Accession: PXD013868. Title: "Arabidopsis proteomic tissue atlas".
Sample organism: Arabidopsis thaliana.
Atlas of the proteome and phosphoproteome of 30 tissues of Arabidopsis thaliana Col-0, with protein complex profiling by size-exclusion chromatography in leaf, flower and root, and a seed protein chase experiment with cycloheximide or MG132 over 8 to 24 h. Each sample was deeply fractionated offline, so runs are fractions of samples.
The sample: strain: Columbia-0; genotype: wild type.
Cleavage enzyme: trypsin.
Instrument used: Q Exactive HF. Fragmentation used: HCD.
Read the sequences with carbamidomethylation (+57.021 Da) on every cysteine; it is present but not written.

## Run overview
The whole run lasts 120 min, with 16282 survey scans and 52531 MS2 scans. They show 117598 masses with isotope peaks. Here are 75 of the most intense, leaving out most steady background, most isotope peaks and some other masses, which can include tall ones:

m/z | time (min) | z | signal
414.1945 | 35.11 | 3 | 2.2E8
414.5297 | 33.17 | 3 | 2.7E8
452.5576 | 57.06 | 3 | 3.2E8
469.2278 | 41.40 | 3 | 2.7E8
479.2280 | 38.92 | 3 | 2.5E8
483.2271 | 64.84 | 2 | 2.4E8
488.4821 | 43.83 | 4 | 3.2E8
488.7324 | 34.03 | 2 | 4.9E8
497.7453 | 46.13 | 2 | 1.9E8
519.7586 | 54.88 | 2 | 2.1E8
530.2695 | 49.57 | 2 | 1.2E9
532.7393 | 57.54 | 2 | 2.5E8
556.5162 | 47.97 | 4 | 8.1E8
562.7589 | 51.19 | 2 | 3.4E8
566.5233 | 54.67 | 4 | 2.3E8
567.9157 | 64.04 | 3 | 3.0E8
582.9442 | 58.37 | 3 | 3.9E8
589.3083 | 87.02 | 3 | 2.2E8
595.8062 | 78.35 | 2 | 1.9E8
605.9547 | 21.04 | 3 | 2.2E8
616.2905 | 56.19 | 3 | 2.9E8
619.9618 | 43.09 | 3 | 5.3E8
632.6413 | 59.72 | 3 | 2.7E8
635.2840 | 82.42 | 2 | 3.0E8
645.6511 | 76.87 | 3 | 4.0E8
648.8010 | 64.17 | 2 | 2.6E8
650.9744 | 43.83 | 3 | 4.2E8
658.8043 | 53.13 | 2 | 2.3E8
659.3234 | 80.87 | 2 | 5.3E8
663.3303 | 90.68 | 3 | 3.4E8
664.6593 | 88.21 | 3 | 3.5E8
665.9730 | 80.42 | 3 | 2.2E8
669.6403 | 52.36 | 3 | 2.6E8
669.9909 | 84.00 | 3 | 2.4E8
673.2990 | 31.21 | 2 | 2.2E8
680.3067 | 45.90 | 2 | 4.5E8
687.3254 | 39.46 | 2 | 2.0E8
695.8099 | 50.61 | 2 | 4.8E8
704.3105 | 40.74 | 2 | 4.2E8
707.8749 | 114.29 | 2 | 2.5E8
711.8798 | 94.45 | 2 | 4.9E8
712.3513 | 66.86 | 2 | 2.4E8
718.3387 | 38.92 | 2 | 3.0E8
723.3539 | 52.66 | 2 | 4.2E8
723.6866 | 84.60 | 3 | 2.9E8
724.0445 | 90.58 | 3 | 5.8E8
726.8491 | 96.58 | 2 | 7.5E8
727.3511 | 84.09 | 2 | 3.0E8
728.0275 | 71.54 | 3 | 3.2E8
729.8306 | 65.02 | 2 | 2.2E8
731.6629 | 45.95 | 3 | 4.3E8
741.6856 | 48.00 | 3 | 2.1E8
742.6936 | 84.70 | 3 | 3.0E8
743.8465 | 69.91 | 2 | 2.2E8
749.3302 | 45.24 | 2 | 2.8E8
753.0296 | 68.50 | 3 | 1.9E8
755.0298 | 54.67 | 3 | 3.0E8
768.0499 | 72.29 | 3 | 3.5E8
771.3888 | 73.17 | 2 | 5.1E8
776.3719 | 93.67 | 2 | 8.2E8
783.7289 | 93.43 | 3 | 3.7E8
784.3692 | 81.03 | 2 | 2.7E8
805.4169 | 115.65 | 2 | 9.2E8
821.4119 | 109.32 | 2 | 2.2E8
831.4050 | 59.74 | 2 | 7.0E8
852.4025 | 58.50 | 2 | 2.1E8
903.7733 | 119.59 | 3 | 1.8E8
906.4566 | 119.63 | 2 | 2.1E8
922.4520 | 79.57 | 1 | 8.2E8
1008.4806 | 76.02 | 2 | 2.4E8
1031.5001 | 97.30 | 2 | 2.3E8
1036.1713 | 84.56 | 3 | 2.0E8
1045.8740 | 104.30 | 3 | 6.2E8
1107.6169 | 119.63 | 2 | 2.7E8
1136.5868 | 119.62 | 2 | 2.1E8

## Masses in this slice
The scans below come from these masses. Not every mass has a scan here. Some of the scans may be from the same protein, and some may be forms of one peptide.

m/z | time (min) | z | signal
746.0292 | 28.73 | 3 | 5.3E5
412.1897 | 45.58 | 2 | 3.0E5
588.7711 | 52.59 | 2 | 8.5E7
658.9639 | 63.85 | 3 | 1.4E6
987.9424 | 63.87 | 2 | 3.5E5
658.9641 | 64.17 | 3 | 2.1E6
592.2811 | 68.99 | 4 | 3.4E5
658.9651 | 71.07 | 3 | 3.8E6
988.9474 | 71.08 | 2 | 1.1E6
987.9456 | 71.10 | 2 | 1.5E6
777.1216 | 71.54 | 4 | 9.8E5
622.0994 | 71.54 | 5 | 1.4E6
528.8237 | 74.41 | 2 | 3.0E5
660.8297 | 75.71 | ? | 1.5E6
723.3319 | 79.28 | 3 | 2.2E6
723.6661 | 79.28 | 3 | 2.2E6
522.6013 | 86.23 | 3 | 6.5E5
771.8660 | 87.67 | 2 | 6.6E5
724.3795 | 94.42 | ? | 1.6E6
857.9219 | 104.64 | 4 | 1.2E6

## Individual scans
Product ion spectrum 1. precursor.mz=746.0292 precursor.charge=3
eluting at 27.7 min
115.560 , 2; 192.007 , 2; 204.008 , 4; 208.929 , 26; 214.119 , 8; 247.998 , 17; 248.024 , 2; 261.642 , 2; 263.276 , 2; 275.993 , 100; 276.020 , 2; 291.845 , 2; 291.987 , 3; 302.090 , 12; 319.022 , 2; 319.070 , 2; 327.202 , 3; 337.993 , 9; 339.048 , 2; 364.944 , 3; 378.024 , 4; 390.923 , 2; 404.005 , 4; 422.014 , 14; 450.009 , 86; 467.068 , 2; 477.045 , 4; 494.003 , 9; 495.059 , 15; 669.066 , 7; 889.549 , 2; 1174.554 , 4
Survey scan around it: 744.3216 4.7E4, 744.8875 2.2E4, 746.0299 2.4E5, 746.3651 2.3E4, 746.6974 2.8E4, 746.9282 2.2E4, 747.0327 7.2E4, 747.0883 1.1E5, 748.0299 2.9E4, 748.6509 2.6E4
Best match: VNIVINYDMPDSADTYLHR
Match probability: 0.60
Not ruled out: none of these, 0.40
Protein: DEAD-box ATP-dependent RNA helicase 56 (RH56, Q9LFN6) (or a close relative), if the peptide is right
What each peak is: 214.119: b2, 327.202: b3, 1174.554: y10

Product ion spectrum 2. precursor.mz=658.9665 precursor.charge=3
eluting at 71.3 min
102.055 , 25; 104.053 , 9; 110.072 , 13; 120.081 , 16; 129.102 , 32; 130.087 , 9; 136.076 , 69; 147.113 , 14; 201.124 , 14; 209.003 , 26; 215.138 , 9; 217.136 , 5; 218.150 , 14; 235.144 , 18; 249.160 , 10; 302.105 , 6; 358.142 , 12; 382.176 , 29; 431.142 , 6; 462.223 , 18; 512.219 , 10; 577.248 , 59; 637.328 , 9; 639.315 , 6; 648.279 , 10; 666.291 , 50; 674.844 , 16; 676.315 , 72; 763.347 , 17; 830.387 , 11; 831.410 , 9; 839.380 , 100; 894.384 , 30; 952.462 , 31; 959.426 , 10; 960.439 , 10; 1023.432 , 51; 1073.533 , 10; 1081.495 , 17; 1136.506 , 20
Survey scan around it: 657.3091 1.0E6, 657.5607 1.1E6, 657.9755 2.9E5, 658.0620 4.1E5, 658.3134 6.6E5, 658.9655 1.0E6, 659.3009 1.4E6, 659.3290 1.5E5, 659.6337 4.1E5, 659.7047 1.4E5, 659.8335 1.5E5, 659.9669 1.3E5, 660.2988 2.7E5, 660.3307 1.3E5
Best match: KFM[Oxidation]QDPMEIYVDDEAK
Match probability: 0.99
Not ruled out: none in contention
Protein: DEAD-box ATP-dependent RNA helicase 56 (RH56, Q9LFN6)
What each peak is: 102.055: Imm-E, 104.053: Imm-M, 120.081: Imm-F, 129.102: y1-H2O, 130.087: y1-NH3, 136.076: Imm-Y, 147.113: y1, 201.124: y2-NH3, 218.150: y2, 358.142: internal PME, 382.176: b6^2+, 431.142: internal DDEA, 462.223: y4, 512.219: b8^2+, 577.248: y5, 648.279: b5-H2O, 666.291: b5, 676.315: y6, 763.347: b6, 830.387: b7-CH4SO, 839.380: y7, 894.384: b7, 952.462: y8, 959.426: b8-CH4SO, 1023.432: b8, 1081.495: y9, 1136.506: b9

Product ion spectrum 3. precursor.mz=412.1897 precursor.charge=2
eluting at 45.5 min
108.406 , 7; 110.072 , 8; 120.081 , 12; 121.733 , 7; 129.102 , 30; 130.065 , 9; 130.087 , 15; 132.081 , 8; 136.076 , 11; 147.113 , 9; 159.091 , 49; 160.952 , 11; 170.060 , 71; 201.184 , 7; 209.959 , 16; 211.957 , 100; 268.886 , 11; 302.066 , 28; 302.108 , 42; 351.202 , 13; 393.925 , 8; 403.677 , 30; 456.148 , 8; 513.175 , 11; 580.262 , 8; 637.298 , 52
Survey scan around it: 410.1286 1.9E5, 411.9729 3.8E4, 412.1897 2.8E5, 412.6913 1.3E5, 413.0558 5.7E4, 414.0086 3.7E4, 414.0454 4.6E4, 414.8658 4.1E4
Best match: WGNDGFK
Match probability: 0.90
Not ruled out: none in contention
Protein: Bifunctional TENA-E protein (TENA_E, Q9ASY9)
What each peak is: 120.081: Imm-F, 129.102: y1-H2O, 130.087: y1-NH3, 147.113: y1, 159.091: Imm-W, 351.202: y3, 403.677: parent-NH3^2+, 456.148: b4-NH3, 513.175: b5-NH3, 580.262: y5, 637.298: y6

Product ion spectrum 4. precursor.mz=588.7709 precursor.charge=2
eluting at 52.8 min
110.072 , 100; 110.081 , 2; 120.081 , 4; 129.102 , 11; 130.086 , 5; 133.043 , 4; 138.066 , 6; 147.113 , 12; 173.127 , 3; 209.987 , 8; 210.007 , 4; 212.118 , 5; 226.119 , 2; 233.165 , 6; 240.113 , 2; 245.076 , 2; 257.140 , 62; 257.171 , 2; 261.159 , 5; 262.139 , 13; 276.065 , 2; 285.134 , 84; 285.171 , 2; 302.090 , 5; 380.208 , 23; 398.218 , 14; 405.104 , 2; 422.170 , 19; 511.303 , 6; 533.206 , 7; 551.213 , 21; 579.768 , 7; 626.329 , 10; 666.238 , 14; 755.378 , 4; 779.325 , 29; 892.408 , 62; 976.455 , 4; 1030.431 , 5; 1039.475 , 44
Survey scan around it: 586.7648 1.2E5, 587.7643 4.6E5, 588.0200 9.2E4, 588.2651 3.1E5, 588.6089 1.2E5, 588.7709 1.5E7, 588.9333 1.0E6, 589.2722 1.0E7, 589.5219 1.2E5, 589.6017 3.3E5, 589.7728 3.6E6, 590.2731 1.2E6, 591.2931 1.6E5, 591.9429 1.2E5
Best match: HFILDECDK
Match probability: 0.99
Not ruled out: none in contention
Protein: DEAD-box ATP-dependent RNA helicase 56 (RH56, Q9LFN6)
What each peak is: 110.072: Imm-H, 120.081: Imm-F, 129.102: y1-H2O, 130.086: y1-NH3, 133.043: Imm-C(cam), 147.113: y1, 233.165: internal FI-CO, 245.076: internal DE, 257.140: a2, 261.159: internal FI, 262.139: y2, 276.065: internal CD, 285.134: b2, 380.208: b3-H2O, 398.218: b3, 405.104: internal DEC, 422.170: y3, 511.303: b4, 533.206: y4-H2O, 551.213: y4, 579.768: parent-H2O^2+, 626.329: b5, 666.238: y5, 755.378: b6, 779.325: y6, 892.408: y7, 1030.431: b8, 1039.475: y8

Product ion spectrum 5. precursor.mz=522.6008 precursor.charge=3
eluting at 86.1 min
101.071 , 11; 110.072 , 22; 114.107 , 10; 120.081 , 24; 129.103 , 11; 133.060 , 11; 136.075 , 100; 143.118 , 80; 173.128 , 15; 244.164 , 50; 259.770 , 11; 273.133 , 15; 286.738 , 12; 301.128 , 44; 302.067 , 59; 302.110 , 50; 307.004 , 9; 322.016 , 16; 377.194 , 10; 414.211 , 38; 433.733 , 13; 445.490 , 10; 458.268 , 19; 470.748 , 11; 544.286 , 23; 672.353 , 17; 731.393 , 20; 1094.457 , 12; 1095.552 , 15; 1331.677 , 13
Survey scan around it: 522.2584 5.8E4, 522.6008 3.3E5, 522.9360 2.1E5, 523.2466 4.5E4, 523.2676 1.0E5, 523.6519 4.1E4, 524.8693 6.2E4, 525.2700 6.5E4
Best match: GIYHLFYQWNPK
Match probability: 0.90
Not ruled out: none in contention
Protein: Beta-fructofuranosidase, insoluble isoenzyme CWINV1 (CWINV1, Q43866)
What each peak is: 101.071: Imm-Q, 110.072: Imm-H, 120.081: Imm-F, 129.103: y1-H2O, 136.075: Imm-Y, 143.118: a2, 244.164: y2, 273.133: internal YH-CO, 301.128: internal YH, 414.211: internal IYH, 544.286: y4, 672.353: y5, 731.393: b6, 1095.552: y8

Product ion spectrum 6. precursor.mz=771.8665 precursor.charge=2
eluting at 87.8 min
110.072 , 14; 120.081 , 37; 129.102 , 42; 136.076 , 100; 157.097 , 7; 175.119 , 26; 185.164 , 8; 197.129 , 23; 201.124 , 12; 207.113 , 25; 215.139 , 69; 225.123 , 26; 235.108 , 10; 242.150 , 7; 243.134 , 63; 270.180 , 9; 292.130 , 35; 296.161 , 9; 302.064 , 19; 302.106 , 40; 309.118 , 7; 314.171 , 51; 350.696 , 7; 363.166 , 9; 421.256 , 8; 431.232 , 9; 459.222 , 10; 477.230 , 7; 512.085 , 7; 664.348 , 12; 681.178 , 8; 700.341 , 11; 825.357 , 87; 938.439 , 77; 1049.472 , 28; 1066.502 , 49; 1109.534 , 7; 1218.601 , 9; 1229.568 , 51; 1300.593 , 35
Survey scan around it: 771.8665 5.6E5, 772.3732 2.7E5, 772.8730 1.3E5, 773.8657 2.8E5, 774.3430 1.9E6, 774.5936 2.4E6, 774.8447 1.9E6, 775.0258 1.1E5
Best match: ELAYQICN[Deamidated]EFVR
Match probability: 0.95
Not ruled out: none in contention
Protein: DEAD-box ATP-dependent RNA helicase 56 (RH56, Q9LFN6)
What each peak is: 120.081: Imm-F, 136.076: Imm-Y, 175.119: y1, 207.113: internal AY-CO, 215.139: a2, 225.123: b2-H2O, 235.108: internal AY, 242.150: internal QI, 243.134: b2, 292.130: internal YQ, 296.161: b3-H2O, 314.171: b3, 363.166: internal AYQ, 421.256: y3, 459.222: b4-H2O, 477.230: b4, 825.357: y6, 938.439: y7, 1049.472: y8-NH3, 1066.502: y8, 1229.568: y9, 1300.593: y10

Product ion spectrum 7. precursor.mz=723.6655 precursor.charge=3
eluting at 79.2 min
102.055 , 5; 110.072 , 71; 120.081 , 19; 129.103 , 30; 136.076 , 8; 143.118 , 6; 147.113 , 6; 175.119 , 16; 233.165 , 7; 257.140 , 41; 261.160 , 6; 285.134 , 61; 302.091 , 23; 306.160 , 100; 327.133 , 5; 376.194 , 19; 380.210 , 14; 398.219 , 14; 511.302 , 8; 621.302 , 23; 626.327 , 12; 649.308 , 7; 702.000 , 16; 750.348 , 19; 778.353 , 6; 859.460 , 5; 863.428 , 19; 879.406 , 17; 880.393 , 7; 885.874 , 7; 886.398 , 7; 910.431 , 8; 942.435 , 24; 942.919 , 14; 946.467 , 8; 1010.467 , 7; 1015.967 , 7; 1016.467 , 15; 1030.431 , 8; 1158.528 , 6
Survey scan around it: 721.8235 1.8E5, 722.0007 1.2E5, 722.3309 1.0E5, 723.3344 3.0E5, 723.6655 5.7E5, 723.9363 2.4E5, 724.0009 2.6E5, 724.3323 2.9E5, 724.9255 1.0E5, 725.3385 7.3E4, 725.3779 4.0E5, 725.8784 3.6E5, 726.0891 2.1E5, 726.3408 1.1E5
Best match: HFILDECDKM[Oxidation]LESLDMR isolated at M+1
Match probability: 0.99
Not ruled out: none in contention
Protein: DEAD-box ATP-dependent RNA helicase 56 (RH56, Q9LFN6)
What each peak is: 102.055: Imm-E, 110.072: Imm-H, 120.081: Imm-F, 175.119: y1, 233.165: internal FI-CO, 257.140: a2, 261.160: internal FI, 285.134: b2, 306.160: y2, 380.210: b3-H2O, 398.219: b3, 511.302: b4, 621.302: y5, 626.327: b5, 702.000: parent-CH4SO^3+, 750.348: y6, 863.428: y7, 910.431: y15-CH4SO^2+, 942.435: y15^2+, 946.467: y8-CH4SO, 1010.467: y8, 1015.967: y16^2+, 1016.467: y16^2+ M+1, 1030.431: b8, 1158.528: b9

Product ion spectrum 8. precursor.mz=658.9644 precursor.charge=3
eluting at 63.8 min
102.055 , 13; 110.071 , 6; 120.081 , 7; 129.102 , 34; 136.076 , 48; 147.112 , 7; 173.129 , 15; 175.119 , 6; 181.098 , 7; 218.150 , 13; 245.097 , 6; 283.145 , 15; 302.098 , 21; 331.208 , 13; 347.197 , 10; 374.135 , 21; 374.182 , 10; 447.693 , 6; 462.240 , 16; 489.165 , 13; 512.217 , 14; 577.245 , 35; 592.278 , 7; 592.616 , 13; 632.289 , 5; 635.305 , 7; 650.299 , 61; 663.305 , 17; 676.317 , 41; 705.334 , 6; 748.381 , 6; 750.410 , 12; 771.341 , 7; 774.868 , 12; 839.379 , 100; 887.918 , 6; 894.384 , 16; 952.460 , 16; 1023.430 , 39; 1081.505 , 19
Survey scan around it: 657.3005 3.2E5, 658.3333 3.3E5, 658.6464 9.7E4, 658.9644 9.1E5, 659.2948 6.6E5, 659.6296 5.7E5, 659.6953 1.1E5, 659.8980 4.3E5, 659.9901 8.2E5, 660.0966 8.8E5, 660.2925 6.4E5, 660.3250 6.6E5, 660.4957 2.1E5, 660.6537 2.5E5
Same precursor as scan 2, but 8 min earlier. A modification may sit on another residue here, which would move the fragments between the two sites. The peaks in common include scan 2's b8^2+, y1, y2, y5, y6, y7, y8 and y9.
Best match: KFMQDPM[Oxidation]EIYVDDEAK
Match probability: 0.99
Not ruled out: none in contention
Protein: DEAD-box ATP-dependent RNA helicase 56 (RH56, Q9LFN6)
What each peak is: 102.055: Imm-E, 120.081: Imm-F, 129.102: y1-H2O, 136.076: Imm-Y, 147.112: y1, 218.150: y2, 245.097: internal PM[Oxidation], 347.197: y3, 374.135: internal PM[Oxidation]E, 374.182: b6^2+, 447.693: b7^2+, 489.165: internal DPM[Oxidation]E, 512.217: b8^2+, 577.245: y5, 632.289: b5-H2O, 650.299: b5, 663.305: y11^2+, 676.317: y6, 839.379: y7, 894.384: b7, 952.460: y8, 1023.430: b8, 1081.505: y9

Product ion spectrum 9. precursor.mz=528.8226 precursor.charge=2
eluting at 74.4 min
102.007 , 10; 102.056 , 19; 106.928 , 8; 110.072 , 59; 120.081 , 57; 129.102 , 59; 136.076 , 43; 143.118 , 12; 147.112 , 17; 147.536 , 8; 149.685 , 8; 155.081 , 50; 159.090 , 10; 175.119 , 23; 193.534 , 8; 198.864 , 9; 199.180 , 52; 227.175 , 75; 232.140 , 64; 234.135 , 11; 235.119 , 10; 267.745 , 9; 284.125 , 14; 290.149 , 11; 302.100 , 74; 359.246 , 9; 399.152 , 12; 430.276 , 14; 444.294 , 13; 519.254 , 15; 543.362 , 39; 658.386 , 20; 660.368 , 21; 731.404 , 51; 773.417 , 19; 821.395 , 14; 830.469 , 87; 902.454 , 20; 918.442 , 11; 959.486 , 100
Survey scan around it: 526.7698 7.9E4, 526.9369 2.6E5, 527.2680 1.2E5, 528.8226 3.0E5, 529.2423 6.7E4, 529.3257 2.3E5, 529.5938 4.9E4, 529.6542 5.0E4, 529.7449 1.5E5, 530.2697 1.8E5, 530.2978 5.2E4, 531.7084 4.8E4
Best match: ILVATDLVGR
Match probability: 0.95
Not ruled out: none in contention
Protein: DEAD-box ATP-dependent RNA helicase 56 (RH56, Q9LFN6) (or a close relative)
What each peak is: 175.119: y1, 199.180: a2, 227.175: b2, 232.140: y2, 444.294: y4, 660.368: y6, 731.404: y7, 830.469: y8

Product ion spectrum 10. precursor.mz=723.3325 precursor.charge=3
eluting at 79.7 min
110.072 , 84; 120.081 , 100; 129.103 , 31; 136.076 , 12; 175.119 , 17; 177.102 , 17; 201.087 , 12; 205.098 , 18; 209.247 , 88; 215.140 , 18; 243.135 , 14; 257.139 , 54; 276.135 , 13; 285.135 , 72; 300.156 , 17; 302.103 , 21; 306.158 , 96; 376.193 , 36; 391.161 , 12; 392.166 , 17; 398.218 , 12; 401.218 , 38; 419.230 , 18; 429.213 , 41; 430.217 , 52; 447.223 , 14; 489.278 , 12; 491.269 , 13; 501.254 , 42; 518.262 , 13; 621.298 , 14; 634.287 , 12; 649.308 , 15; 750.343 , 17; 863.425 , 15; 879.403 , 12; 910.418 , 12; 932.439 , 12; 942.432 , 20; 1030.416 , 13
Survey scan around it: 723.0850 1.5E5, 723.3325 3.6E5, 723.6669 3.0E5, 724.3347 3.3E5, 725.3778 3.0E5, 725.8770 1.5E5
Compared with scan 4, the neutral mass is about 991.45 Da heavier. Shared peaks include that scan's b2, b3 and b8.
Best match: HFILDECDKM[Oxidation]LESLDMR
Match probability: 0.99
Not ruled out: none in contention
Protein: DEAD-box ATP-dependent RNA helicase 56 (RH56, Q9LFN6)
What each peak is: 110.072: Imm-H, 120.081: Imm-F, 175.119: y1, 215.140: internal LE-CO, 243.135: internal LE, 257.139: a2, 276.135: internal KM[Oxidation], 285.135: b2, 306.158: y2, 391.161: internal DKM[Oxidation], 398.218: b3, 518.262: internal KM[Oxidation]LE, 621.298: y5, 750.343: y6, 863.425: y7, 942.432: y15^2+, 1030.416: b8

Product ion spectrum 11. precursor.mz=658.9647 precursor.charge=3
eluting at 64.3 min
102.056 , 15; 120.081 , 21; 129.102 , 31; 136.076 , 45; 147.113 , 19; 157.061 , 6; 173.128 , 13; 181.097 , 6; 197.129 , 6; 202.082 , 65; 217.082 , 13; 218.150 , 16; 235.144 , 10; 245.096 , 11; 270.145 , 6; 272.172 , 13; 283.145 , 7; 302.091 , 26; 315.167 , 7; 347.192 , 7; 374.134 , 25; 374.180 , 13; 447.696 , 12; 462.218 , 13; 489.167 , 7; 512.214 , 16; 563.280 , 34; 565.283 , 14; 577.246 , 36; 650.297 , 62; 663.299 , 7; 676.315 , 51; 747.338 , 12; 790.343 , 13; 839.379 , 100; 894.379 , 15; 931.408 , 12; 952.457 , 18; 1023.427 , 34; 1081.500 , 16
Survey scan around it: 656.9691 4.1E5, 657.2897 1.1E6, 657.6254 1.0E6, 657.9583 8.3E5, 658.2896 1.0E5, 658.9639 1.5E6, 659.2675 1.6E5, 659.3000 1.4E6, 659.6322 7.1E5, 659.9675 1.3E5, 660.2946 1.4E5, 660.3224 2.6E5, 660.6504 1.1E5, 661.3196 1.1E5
The same precursor as scan 8. Recurring here: scan 8's y2, y3, y5, y6, y7, y8, y9 and y11^2+.
Best match: KFMQDPM[Oxidation]EIYVDDEAK
Match probability: 0.99
Not ruled out: none in contention
Protein: DEAD-box ATP-dependent RNA helicase 56 (RH56, Q9LFN6)
What each peak is: 102.056: Imm-E, 120.081: Imm-F, 129.102: y1-H2O, 136.076: Imm-Y, 147.113: y1, 218.150: y2, 245.096: internal PM[Oxidation], 347.192: y3, 374.180: b6^2+, 447.696: b7^2+, 462.218: y4, 489.167: internal DPM[Oxidation]E, 512.214: b8^2+, 577.246: y5, 650.297: b5, 663.299: y11^2+, 676.315: y6, 839.379: y7, 894.379: b7, 952.457: y8, 1023.427: b8, 1081.500: y9

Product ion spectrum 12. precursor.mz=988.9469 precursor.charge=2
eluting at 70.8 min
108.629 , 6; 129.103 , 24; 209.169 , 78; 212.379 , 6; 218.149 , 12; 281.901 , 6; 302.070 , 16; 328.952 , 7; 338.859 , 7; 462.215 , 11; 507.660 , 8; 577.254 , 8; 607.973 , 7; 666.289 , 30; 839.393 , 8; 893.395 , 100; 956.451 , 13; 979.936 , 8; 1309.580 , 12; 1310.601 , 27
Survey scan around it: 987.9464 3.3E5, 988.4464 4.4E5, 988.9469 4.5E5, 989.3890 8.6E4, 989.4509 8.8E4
Best match: KFM[Oxidation]QDPMEIYVDDEAK isolated at M+2
Match probability: 0.90
Not ruled out: none in contention
Protein: DEAD-box ATP-dependent RNA helicase 56 (RH56, Q9LFN6)
What each peak is: 129.103: y1-H2O, 218.149: y2, 462.215: y4, 577.254: y5, 666.289: b5, 839.393: y7, 1309.580: y11

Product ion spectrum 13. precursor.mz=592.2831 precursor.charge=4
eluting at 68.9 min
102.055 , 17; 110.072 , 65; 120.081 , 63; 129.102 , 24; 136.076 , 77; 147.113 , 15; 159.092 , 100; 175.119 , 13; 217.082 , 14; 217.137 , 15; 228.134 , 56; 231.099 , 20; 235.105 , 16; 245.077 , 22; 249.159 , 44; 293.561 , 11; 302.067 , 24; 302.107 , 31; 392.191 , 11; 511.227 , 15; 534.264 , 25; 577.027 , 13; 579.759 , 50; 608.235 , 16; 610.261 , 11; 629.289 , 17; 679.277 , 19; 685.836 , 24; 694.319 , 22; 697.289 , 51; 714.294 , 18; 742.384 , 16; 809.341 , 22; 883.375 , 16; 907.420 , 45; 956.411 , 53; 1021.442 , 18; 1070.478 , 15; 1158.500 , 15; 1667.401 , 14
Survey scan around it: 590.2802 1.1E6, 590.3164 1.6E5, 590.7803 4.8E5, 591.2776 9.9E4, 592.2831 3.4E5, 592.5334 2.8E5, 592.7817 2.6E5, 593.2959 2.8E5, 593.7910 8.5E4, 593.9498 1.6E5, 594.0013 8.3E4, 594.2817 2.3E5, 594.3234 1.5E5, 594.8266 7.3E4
Best match: HNTADSAWIIVHGHIYDCTR
Match probability: 0.90
Not ruled out: none in contention
Protein: Nitrate reductase [NADH] 1 (NIA1, P11832)
What each peak is: 110.072: Imm-H, 136.076: Imm-Y, 159.092: Imm-W, 175.119: y1, 511.227: y8^2+, 579.759: y9^2+, 608.235: b6-H2O, 629.289: y10^2+, 679.277: b7-H2O, 685.836: y11^2+, 697.289: b7, 714.294: y5, 742.384: y12^2+, 883.375: b8, 1021.442: y8, 1158.500: y9

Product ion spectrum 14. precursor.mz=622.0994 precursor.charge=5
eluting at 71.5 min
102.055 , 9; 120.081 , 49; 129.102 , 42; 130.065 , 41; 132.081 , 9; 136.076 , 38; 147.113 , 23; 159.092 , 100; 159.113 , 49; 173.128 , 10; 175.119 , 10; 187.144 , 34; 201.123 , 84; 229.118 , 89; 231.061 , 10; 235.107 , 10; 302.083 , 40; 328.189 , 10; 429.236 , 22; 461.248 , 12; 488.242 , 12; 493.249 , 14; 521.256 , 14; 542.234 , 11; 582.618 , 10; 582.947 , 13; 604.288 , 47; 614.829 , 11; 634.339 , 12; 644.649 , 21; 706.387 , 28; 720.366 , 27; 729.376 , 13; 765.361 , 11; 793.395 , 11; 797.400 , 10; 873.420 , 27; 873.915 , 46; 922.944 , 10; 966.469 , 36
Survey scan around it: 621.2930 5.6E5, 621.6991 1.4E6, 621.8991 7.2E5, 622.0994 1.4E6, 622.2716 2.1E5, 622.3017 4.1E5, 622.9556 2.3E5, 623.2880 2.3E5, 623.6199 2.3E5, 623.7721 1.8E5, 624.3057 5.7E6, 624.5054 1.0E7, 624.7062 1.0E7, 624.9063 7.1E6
Best match: VEVTLDGGDTWSVCELDHQEKPNKYGK isolated at M+2
Match probability: 0.90
Not ruled out: none in contention
Protein: Nitrate reductase [NADH] 1 (NIA1, P11832)
What each peak is: 102.055: Imm-E, 129.102: y1-H2O, 136.076: Imm-Y, 147.113: y1, 159.092: Imm-W, 201.123: a2, 229.118: b2, 328.189: b3, 429.236: b4, 582.618: y14^3+, 614.829: y10^2+, 644.649: y16^3+, 706.387: y6, 720.366: y12-NH3^2+, 793.395: y13^2+, 873.420: y14^2+, 873.915: y14^2+ M+1, 922.944: y15^2+, 966.469: y16^2+

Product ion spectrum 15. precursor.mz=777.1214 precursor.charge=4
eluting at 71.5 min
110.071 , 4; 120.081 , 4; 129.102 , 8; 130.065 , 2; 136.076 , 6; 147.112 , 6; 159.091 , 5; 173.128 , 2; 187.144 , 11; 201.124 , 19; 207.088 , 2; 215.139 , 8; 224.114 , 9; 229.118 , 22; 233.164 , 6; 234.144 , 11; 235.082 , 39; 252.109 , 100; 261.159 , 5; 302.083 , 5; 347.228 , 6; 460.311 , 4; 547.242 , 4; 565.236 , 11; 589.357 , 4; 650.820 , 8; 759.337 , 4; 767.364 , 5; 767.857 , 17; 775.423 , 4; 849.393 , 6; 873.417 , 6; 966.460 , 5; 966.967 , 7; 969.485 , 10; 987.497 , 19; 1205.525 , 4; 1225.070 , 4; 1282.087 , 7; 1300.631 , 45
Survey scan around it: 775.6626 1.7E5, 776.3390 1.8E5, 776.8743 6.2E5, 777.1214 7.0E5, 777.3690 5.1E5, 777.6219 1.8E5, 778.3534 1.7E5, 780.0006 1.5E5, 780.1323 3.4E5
Best match: VEVTLDGGDTWSVCELDHQEKPNKYGK isolated at M+1
Match probability: 0.60
Not ruled out: none of these, 0.40
Protein: Nitrate reductase [NADH] 1 (NIA1, P11832), if the peptide is right
What each peak is: 110.071: Imm-H, 129.102: y1-H2O, 136.076: Imm-Y, 147.112: y1, 159.091: Imm-W, 201.124: a2, 229.118: b2, 873.417: y14^2+, 966.460: y16^2+, 966.967: y16^2+ M+1, 1282.087: y22^2+

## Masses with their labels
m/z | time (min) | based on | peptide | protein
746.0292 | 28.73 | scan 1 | VNIVINYDMPDSADTYLHR (uncertain) | RH56 (or a close relative), if the peptide is right
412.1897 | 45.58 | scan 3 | WGNDGFK | TENA_E
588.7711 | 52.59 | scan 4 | HFILDECDK | RH56
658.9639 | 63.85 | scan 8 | KFMQDPM[Oxidation]EIYVDDEAK | RH56
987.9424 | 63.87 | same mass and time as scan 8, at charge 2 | KFMQDPM[Oxidation]EIYVDDEAK | RH56
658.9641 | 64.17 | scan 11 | KFMQDPM[Oxidation]EIYVDDEAK | RH56
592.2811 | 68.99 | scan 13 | HNTADSAWIIVHGHIYDCTR | NIA1
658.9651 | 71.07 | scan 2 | KFM[Oxidation]QDPMEIYVDDEAK | RH56
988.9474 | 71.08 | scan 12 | KFM[Oxidation]QDPMEIYVDDEAK isolated at M+2 | RH56
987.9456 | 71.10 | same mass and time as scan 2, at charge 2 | KFM[Oxidation]QDPMEIYVDDEAK | RH56
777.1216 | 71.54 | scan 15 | VEVTLDGGDTWSVCELDHQEKPNKYGK isolated at M+1 (uncertain) | NIA1, if the peptide is right
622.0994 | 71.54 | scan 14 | VEVTLDGGDTWSVCELDHQEKPNKYGK isolated at M+2 | NIA1
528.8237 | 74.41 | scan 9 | ILVATDLVGR | RH56 (or a close relative)
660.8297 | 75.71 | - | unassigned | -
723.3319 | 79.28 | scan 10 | HFILDECDKM[Oxidation]LESLDMR | RH56
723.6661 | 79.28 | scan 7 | HFILDECDKM[Oxidation]LESLDMR isolated at M+1 | RH56
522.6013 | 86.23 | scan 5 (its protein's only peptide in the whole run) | GIYHLFYQWNPK | CWINV1 (rests on one peptide)
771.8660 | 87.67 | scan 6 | ELAYQICN[Deamidated]EFVR | RH56
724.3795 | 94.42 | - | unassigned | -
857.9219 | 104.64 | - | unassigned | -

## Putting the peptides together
- Scans 2, 4, 6, 7, 8, 9, 10, 11 and 12: 5 peptides of DEAD-box ATP-dependent RNA helicase 56 (RH56, Q9LFN6). These scans cover residues 125-136, 193-209, 242-257 and 341-350 of its 427 residues. 1 of the peptides could also come from a close relative. Scan 1 may belong here too.
- Scans 13 and 14: 2 peptides of Nitrate reductase [NADH] 1 (NIA1, P11832). These scans cover residues 407-433 and 556-575 of its 917 residues. Scan 15 may belong here too.